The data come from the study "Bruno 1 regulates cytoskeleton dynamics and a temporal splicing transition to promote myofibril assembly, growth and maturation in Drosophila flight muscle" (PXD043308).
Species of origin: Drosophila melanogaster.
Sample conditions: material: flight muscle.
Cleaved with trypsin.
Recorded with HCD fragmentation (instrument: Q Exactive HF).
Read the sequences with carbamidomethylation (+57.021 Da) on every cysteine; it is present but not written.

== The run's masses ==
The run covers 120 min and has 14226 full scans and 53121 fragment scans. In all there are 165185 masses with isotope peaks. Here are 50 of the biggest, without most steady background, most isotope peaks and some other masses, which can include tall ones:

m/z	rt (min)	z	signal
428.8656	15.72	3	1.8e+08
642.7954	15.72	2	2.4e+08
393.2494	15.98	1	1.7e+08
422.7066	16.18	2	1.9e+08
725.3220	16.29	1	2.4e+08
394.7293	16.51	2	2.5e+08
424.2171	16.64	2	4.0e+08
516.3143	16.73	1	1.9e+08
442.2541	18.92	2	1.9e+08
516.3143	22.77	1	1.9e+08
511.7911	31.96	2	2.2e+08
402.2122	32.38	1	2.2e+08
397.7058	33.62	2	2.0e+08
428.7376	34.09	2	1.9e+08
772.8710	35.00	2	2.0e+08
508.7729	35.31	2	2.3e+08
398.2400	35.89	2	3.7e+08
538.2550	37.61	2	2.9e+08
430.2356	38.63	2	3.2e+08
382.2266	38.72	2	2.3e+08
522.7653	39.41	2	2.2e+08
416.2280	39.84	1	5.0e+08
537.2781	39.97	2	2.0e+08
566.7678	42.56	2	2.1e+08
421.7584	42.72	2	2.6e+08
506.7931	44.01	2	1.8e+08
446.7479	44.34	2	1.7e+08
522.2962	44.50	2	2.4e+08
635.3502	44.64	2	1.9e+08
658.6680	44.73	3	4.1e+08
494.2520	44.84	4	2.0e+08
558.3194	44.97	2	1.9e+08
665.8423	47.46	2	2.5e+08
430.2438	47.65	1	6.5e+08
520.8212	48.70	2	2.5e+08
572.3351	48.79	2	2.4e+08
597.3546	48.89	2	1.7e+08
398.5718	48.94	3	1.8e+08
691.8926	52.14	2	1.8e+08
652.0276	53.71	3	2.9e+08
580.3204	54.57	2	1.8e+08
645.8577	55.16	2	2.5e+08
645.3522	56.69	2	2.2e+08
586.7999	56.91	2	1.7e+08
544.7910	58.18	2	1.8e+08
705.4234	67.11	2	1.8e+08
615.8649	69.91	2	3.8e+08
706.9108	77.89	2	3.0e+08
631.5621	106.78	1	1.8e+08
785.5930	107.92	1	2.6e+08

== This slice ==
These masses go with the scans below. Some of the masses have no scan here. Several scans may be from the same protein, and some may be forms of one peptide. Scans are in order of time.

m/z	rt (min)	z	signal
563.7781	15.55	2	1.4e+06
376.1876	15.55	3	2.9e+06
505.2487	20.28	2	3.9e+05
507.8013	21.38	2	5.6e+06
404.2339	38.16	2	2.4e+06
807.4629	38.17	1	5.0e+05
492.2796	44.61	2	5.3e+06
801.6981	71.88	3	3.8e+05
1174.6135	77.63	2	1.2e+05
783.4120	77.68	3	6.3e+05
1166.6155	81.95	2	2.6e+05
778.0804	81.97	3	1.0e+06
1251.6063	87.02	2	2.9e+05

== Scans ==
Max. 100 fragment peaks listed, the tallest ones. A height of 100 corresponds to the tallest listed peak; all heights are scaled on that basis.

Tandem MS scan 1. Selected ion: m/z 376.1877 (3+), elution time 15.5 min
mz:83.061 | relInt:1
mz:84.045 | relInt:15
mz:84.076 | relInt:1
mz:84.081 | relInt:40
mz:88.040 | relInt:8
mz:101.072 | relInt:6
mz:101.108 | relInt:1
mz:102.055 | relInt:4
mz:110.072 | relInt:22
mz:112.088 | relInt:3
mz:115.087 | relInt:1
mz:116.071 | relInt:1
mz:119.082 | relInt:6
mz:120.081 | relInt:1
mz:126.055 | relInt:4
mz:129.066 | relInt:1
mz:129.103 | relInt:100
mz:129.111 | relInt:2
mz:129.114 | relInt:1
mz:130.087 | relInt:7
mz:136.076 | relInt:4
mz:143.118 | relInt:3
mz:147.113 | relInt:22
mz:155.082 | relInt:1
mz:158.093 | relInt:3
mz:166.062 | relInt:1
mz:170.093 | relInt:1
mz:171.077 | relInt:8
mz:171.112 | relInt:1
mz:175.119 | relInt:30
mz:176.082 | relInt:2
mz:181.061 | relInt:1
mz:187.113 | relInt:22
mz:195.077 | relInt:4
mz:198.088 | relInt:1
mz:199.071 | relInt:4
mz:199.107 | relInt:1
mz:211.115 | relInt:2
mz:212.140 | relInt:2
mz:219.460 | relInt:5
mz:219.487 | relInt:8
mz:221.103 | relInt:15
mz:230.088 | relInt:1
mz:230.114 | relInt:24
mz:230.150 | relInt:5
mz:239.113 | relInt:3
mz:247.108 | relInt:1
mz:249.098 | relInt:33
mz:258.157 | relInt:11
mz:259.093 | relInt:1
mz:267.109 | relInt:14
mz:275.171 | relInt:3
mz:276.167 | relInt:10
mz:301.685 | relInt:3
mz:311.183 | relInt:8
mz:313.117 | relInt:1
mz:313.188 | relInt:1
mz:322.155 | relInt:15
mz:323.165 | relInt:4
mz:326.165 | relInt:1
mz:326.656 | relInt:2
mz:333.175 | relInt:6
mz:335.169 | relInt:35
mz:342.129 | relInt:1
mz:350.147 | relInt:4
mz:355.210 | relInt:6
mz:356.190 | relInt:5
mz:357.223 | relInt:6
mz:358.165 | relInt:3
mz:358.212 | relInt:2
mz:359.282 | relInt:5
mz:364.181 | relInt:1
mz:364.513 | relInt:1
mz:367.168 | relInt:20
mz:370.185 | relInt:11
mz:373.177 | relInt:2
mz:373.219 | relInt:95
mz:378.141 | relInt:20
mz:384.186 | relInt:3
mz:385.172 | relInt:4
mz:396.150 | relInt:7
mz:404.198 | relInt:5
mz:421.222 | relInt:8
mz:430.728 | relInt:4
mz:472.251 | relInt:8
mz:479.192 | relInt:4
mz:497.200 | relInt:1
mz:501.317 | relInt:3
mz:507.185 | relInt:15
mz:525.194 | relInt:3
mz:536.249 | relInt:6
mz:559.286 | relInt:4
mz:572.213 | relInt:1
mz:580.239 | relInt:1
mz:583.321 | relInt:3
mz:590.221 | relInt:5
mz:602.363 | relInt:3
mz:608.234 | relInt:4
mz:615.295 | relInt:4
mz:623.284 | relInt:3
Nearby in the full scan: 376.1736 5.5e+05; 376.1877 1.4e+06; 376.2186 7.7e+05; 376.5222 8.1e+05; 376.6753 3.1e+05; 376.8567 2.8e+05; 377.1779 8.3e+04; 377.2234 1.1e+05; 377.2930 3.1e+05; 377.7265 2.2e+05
Peaks accounted for:
y1 175.119
y2 276.167
y3 373.219
y3(2+) 187.113
y4 501.317
y5 602.363
y5(2+) 301.685
y7(2+) 430.728
y8(3+) 333.175
b2 267.109
b3 396.150
b4 525.194
y1-NH3 158.093
y2-H2O 258.157
y3-H2O 355.210
y3-NH3 356.190
b2-H2O 249.098
b3-H2O 378.141
b4-H2O 507.185
b5-H2O 608.234
a1 102.055
a2 239.113
a4 497.200
parent-H2O(3+) 370.185
imm E-H2O 84.045
imm K-NH3 84.081
imm K 101.108
imm H 110.072
imm R-NH3 112.088
imm R 129.114
Hits:
1. EHEETKPTR, 99%
Source protein: Su(P) protein (mPges2, O77287)

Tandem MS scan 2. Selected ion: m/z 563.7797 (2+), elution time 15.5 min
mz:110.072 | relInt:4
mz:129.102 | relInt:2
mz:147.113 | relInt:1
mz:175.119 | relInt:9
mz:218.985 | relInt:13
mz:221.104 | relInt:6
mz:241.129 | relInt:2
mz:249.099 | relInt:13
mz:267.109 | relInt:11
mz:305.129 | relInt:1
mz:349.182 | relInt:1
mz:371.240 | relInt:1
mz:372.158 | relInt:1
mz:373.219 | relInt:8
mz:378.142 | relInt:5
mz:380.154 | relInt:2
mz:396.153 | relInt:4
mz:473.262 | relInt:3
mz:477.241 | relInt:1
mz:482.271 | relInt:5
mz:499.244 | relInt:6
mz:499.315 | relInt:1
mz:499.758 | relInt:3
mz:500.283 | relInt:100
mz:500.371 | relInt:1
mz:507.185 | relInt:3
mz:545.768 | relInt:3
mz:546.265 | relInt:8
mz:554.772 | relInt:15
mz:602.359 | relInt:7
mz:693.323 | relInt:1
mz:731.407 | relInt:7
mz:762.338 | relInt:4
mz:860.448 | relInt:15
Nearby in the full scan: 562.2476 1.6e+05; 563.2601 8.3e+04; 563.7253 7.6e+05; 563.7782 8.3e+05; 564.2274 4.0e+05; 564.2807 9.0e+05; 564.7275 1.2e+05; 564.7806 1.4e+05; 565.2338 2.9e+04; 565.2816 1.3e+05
Same neutral mass as scan 1, at another charge and at about the same time. Recurring here: that scan's b2, b3, y1, y3 and y5.
Peaks accounted for:
y1 175.119
y3 373.219
y5 602.359
y6 731.407
y7 860.448
b2 267.109
b3 396.153
b2-H2O 249.099
b3-H2O 378.142
b4-H2O 507.185
parent-H2O(2+) 554.772
imm H 110.072
Hits:
1. EHEETKPTR, 99%
Source protein: Su(P) protein (mPges2, O77287)

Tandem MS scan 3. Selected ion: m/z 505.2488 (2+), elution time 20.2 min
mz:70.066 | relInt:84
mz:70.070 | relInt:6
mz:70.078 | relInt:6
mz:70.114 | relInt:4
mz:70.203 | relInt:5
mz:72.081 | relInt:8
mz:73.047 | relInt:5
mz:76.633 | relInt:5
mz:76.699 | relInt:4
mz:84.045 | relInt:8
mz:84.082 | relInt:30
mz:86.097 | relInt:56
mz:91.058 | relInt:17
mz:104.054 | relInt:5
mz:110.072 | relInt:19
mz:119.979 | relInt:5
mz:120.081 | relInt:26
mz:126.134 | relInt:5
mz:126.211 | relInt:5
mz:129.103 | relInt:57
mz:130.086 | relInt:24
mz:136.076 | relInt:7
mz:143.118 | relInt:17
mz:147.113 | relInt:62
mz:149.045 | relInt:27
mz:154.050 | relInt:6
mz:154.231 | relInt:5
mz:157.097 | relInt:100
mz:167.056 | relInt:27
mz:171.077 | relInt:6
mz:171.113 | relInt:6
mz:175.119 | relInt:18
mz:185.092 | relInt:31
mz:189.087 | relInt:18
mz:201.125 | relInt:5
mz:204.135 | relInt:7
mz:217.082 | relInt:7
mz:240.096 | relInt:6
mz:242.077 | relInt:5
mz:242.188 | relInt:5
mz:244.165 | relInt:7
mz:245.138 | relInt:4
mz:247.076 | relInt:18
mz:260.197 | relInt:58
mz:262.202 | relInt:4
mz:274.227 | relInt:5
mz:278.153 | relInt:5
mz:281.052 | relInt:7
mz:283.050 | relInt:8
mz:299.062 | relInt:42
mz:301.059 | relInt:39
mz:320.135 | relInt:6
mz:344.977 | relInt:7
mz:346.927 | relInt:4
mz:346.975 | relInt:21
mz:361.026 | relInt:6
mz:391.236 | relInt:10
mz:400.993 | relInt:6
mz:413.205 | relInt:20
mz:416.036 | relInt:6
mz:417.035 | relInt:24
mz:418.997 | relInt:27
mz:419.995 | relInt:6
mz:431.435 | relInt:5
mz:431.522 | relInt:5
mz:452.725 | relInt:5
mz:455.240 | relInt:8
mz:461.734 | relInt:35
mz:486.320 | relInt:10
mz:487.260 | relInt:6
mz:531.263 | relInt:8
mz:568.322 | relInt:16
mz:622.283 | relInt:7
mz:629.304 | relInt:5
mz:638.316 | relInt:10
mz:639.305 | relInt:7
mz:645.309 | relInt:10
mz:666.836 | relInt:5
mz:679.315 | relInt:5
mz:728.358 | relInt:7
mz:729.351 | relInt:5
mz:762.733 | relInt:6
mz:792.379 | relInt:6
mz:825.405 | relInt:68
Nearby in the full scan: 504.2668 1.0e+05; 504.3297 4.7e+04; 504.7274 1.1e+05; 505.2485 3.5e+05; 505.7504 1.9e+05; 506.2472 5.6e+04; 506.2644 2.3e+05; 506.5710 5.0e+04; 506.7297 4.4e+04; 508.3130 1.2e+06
Peaks accounted for:
y1 147.113
y2 204.135
y5 455.240
y6 568.322
y7 728.358
y8 825.405
y8(2+) 413.205
y9(2+) 461.734
b2 185.092
y1-H2O 129.103
y1-NH3 130.086
a2 157.097
int LG-CO 143.118
int LG 171.113
imm P 70.066
imm K-NH3 84.082
imm L/I 86.097
imm H 110.072
Hits:
1. SPPCLGGHGK, 99%
Source protein: BolA-like protein DDB_G0274169 (CG13621, Q9VC53)

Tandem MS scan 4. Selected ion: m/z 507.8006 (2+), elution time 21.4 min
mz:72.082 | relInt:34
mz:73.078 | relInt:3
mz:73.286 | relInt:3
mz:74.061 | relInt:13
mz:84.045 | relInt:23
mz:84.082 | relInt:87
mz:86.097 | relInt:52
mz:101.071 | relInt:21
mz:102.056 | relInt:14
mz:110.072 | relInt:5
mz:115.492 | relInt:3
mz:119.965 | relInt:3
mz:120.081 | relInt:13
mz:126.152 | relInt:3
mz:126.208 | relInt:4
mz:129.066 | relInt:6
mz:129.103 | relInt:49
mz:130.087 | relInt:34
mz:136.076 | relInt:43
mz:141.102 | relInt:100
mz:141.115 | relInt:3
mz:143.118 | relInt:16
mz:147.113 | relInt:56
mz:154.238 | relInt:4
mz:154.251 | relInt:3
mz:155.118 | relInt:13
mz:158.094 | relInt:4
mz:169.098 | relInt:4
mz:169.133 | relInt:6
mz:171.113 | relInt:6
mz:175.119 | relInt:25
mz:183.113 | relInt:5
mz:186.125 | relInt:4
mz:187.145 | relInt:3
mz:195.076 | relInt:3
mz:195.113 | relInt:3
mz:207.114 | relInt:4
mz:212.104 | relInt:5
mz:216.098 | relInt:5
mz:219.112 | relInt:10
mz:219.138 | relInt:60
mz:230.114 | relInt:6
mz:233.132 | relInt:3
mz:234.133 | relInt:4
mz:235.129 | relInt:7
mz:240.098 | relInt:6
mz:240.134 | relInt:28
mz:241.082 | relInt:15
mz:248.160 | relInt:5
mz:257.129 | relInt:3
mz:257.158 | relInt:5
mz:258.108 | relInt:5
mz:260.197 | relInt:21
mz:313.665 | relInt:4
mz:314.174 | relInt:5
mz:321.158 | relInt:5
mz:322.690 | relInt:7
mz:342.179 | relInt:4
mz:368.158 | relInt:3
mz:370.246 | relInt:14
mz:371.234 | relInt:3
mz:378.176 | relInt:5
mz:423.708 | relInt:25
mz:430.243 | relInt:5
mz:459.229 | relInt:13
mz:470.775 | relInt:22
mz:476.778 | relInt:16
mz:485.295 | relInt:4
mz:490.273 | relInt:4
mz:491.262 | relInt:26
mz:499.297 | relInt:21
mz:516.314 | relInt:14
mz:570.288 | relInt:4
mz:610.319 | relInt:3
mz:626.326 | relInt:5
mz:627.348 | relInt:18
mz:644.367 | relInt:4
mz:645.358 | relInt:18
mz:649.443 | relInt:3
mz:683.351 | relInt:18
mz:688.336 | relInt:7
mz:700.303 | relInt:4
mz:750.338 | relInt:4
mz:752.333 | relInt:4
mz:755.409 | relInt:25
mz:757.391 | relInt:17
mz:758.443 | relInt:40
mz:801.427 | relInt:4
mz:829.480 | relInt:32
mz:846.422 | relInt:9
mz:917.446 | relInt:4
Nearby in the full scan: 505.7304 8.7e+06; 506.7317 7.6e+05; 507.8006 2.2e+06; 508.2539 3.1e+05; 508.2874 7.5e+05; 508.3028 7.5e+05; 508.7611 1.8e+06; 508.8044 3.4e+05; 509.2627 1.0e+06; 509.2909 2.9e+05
Peaks accounted for:
y1 147.113
y2 260.197
y4 516.314
y5 645.358
y6 758.443
b2 257.158
b3 370.246
b5 627.348
b5(2+) 314.174
b6 755.409
y1-H2O 129.103
y1-NH3 130.087
y3-NH3 371.234
b2-NH3 240.134
b5-NH3 610.319
a1 101.071
imm E-H2O 84.045
imm K-NH3 84.082
imm L/I 86.097
imm E 102.056
Hits:
1. QKIEQQIK, 50%
2. QKLEQQIK, 50%
I/L variants: identical fragment masses.
Source protein: Protein lines (lin, Q9V4Z9)

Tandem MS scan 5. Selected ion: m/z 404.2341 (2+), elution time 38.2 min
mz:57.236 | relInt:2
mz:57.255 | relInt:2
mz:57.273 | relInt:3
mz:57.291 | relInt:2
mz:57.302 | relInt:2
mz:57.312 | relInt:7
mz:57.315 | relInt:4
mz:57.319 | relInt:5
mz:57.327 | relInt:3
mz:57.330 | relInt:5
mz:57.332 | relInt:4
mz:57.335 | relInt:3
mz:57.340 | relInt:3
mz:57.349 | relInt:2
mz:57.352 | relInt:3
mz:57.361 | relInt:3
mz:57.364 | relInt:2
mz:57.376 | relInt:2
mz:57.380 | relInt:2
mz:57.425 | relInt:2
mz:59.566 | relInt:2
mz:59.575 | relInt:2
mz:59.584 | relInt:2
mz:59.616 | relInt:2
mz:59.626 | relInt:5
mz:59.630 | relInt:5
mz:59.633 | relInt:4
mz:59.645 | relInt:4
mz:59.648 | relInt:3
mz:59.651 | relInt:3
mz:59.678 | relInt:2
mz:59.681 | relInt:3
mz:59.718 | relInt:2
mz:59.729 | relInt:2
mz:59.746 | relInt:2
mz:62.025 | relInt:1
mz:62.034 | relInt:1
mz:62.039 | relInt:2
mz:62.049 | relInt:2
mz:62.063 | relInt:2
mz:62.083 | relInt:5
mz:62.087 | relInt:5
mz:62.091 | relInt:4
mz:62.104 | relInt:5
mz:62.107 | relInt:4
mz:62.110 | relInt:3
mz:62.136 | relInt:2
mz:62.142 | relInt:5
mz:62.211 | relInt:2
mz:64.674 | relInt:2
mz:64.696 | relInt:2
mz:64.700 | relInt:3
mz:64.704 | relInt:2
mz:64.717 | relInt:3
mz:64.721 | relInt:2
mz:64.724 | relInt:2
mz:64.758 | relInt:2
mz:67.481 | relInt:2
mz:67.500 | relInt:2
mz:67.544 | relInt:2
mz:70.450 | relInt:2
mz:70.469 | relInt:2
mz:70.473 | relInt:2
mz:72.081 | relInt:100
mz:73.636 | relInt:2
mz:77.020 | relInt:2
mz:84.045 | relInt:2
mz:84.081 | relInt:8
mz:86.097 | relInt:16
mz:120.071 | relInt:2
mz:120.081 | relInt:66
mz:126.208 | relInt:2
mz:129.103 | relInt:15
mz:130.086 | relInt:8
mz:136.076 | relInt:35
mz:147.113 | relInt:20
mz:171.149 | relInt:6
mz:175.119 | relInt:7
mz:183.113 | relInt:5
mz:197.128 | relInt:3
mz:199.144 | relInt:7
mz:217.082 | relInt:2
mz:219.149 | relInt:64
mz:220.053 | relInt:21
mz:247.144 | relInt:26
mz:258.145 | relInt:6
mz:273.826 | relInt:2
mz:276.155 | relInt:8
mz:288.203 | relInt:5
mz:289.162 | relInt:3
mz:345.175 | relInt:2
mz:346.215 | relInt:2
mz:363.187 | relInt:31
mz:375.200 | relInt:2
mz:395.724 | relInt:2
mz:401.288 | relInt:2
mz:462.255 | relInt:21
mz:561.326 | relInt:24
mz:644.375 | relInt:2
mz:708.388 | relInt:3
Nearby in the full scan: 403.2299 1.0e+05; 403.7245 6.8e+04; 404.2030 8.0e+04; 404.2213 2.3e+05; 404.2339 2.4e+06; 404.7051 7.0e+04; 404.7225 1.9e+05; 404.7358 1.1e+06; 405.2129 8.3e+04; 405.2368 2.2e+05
Peaks accounted for:
y1 147.113
y2 276.155
y3 363.187
y4 462.255
y5 561.326
y6 708.388
b2 247.144
b3 346.215
y1-H2O 129.103
y1-NH3 130.086
y2-H2O 258.145
y3-H2O 345.175
a2 219.149
parent-NH3(2+) 395.724
int VV-CO 171.149
int VV 199.144
int SE 217.082
imm V 72.081
imm E-H2O 84.045
imm K-NH3 84.081
imm F 120.081
Hits:
1. VFVVSEK, 99%
Source protein: BolA-like protein DDB_G0274169 (CG13621, Q9VC53)

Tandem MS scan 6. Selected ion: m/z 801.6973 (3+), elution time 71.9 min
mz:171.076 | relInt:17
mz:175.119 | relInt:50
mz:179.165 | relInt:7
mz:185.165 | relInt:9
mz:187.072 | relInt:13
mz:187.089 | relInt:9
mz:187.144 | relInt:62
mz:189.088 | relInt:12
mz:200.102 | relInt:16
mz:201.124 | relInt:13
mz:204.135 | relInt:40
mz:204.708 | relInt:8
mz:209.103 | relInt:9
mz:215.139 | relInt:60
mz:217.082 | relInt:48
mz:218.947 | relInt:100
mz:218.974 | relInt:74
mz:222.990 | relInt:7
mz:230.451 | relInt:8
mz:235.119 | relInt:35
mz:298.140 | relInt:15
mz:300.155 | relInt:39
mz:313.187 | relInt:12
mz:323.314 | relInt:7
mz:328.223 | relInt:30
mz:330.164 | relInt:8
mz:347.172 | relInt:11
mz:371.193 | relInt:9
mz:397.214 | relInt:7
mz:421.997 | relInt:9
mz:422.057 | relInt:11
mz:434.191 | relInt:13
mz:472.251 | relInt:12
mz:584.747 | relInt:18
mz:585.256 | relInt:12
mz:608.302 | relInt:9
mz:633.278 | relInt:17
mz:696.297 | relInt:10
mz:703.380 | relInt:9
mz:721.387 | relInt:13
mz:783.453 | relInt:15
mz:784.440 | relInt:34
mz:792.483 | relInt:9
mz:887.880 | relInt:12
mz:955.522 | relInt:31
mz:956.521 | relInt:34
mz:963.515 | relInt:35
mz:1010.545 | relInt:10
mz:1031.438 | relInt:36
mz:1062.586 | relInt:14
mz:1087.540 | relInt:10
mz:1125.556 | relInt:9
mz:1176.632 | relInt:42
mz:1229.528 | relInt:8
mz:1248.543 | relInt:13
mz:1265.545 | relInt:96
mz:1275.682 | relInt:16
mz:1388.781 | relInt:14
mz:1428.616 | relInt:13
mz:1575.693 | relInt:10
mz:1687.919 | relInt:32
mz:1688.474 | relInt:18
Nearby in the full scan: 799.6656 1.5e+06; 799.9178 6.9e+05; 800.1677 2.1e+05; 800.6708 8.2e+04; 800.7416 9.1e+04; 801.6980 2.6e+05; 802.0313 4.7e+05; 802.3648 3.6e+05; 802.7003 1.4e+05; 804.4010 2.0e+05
Peaks accounted for:
y2 204.135
y4 434.191
y6 696.297
y9 1031.438
y10(2+) 584.747
y11 1265.545
y11(2+) 633.278
y12 1428.616
y13 1575.693
y15(2+) 887.880
b2 217.082
b3 330.164
a2 189.088
int IGE 300.155
int LAQ 313.187
int AQF 347.172
int GELA 371.193
Hits:
1. TDIGELAQFYPHTSFFDDDGK, 99%
Source protein: Su(P) protein (mPges2, O77287)
Likely co-fragmented peptide: TILVNVELIQFGEK, 2+, precursor 801.96. Ions: b2 215.139, b3 328.223, y5 608.302, y6 721.387, y8 963.515, y9 1062.586, y10 1176.632, y12 1388.781

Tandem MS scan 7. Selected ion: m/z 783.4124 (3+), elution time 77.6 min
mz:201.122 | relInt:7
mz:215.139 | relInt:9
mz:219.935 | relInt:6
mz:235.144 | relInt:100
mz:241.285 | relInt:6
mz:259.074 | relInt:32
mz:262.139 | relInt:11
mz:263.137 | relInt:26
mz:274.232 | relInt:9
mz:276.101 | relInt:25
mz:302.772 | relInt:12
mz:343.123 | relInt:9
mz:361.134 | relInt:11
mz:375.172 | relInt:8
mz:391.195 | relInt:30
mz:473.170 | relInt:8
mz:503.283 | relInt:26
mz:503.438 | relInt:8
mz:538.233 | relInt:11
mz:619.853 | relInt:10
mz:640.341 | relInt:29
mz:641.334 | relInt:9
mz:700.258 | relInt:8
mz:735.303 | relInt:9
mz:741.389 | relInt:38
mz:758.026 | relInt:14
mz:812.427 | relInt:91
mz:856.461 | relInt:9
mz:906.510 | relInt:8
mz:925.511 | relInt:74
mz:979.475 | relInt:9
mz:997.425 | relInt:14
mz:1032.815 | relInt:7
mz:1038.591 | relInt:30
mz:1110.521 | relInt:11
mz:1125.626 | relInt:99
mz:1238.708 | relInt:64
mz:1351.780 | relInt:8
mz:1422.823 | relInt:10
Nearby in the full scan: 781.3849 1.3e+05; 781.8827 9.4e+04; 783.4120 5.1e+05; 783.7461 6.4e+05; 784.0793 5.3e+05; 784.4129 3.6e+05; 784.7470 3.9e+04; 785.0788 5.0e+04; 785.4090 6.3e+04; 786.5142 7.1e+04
Peaks accounted for:
y2 262.139
y4 503.283
y5 640.341
y6 741.389
y7 812.427
y8 925.511
y9 1038.591
y10 1125.626
y11 1238.708
y11(2+) 619.853
y12 1351.780
y13 1422.823
y16(2+) 856.461
b2 263.137
b3 391.195
b4 538.233
b9 997.425
b10 1110.521
b6-NH3 735.303
a2 235.144
int IS 201.122
int QM[+15.9949] 276.101
int DSSA 361.134
int VQM[+15.9949] 375.172
Hits:
1. YVQM[+15.9949]VDSSAIISLIATHLQDK, 99%
Source protein: Su(P) protein (mPges2, O77287)

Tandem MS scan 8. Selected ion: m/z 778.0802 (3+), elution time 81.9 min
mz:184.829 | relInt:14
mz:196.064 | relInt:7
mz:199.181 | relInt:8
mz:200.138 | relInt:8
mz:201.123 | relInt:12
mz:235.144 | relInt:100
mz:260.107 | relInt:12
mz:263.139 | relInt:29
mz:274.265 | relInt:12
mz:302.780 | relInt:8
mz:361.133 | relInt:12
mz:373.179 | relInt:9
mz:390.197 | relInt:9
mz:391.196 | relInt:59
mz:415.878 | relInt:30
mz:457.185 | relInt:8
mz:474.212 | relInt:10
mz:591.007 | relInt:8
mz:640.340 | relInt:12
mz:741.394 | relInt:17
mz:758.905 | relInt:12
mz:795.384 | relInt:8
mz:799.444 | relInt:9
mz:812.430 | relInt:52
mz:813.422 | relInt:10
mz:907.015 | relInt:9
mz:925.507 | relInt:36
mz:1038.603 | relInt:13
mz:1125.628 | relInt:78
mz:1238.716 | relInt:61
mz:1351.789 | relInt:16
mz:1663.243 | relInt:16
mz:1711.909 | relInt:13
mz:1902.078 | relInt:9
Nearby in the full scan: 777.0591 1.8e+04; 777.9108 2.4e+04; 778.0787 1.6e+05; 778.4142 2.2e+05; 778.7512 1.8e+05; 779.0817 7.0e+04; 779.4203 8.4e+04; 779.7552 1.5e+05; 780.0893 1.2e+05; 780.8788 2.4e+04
Relative to scan 7, this peptide measures about 16.00 Da lighter. Shared peaks include that scan's y5, y6, y7, y8, y9, y10, y11 and y12.
Peaks accounted for:
y3 390.197
y5 640.340
y6 741.394
y7 812.430
y8 925.507
y9 1038.603
y10 1125.628
y11 1238.716
y12 1351.789
y16 1711.909
b2 263.139
b3 391.196
y7-NH3 795.384
a2 235.144
int IS 201.123
int QM 260.107
int DSSA 361.133
Hits:
1. YVQMVDSSAIISLIATHLQDK, 99%
Source protein: Su(P) protein (mPges2, O77287)

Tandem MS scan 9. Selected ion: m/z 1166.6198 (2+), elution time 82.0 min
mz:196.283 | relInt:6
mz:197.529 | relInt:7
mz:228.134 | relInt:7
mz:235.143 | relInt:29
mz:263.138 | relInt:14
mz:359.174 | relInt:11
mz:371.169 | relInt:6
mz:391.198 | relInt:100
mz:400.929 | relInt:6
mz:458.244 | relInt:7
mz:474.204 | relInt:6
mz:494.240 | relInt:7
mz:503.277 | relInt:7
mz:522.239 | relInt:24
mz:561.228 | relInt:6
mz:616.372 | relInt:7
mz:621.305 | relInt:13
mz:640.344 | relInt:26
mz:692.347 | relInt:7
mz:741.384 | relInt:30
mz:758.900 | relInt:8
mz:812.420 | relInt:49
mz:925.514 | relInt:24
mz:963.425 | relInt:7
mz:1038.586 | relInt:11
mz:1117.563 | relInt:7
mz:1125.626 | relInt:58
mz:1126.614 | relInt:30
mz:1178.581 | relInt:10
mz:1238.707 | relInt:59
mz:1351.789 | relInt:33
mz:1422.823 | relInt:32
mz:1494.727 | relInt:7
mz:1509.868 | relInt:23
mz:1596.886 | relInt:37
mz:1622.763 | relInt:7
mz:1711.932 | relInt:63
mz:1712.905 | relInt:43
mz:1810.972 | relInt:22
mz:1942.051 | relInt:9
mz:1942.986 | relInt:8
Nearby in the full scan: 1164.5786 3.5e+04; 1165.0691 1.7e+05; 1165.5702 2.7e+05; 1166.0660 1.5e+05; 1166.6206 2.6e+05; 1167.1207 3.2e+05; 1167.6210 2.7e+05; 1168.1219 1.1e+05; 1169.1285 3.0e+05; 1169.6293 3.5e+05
Same neutral mass as scan 8, at another charge and at about the same time. Shared peaks include that scan's y6, y7, y8, y9, y10, y11, y12 and y16.
Peaks accounted for:
y4 503.277
y5 640.344
y6 741.384
y7 812.420
y8 925.514
y9 1038.586
y10 1125.626
y11 1238.707
y12 1351.789
y13 1422.823
y14 1509.868
y15 1596.886
y16 1711.932
y17 1810.972
y18 1942.051
b2 263.138
b3 391.198
b4 522.239
b5 621.305
b9-H2O 963.425
a2 235.143
a4 494.240
int VQ 228.134
int VQM 359.174
int VQMV 458.244
int QMVD 474.204
Hits:
1. YVQMVDSSAIISLIATHLQDK, 99%
Source protein: Su(P) protein (mPges2, O77287)

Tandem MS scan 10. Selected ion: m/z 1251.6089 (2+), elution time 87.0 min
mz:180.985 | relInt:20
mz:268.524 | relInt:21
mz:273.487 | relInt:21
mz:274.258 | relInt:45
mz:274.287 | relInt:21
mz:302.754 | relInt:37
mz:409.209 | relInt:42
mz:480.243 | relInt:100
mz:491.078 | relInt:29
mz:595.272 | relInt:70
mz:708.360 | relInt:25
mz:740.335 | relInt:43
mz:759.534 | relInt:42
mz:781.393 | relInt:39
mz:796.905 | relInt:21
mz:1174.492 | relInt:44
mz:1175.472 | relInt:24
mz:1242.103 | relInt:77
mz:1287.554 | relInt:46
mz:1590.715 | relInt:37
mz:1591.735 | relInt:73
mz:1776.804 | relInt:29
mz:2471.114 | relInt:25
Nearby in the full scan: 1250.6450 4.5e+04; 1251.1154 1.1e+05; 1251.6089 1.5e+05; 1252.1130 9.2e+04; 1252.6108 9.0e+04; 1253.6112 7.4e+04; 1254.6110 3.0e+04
Peaks accounted for:
y6 740.335
y10 1174.492
y11 1287.554
y14 1590.715
y16 1776.804
b4-NH3 409.209
b5-NH3 480.243
b6-NH3 595.272
b7-NH3 708.360
parent-H2O(2+) 1242.103
Hits:
1. QPSLADLSVFGVLSSMEGCQTFK via the M+1 peak, 60%
Source protein: Su(P) protein (mPges2, O77287), if the peptide is right

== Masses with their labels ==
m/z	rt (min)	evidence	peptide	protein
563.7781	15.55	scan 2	EHEETKPTR	mPges2
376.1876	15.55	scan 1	EHEETKPTR	mPges2
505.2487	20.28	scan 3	SPPCLGGHGK	BolA-like protein DDB_G0274169 (Q9VC53)
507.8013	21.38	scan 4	QKIEQQIK (I or L uncertain)	lin
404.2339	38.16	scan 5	VFVVSEK	BolA-like protein DDB_G0274169 (Q9VC53)
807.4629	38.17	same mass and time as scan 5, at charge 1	VFVVSEK	BolA-like protein DDB_G0274169 (Q9VC53)
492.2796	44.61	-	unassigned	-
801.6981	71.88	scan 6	TDIGELAQFYPHTSFFDDDGK	mPges2
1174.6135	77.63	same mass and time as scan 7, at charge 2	YVQM[+15.9949]VDSSAIISLIATHLQDK	mPges2
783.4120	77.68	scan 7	YVQM[+15.9949]VDSSAIISLIATHLQDK	mPges2
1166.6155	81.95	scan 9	YVQMVDSSAIISLIATHLQDK	mPges2
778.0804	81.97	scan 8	YVQMVDSSAIISLIATHLQDK	mPges2
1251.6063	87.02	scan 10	QPSLADLSVFGVLSSMEGCQTFK via the M+1 peak (uncertain)	mPges2, if the peptide is right

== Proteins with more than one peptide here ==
- Scans 1, 2, 6, 7, 8 and 9: 3 peptides of Su(P) protein (mPges2, O77287). These scans cover residues 92-100, 183-203 and 205-225 of its 419 residues. Scan 10 may belong here too.
- Scans 3 and 5: 2 peptides of BolA-like protein DDB_G0274169 (CG13621, Q9VC53). These scans cover residues 84-90 and 141-150 of its 150 residues.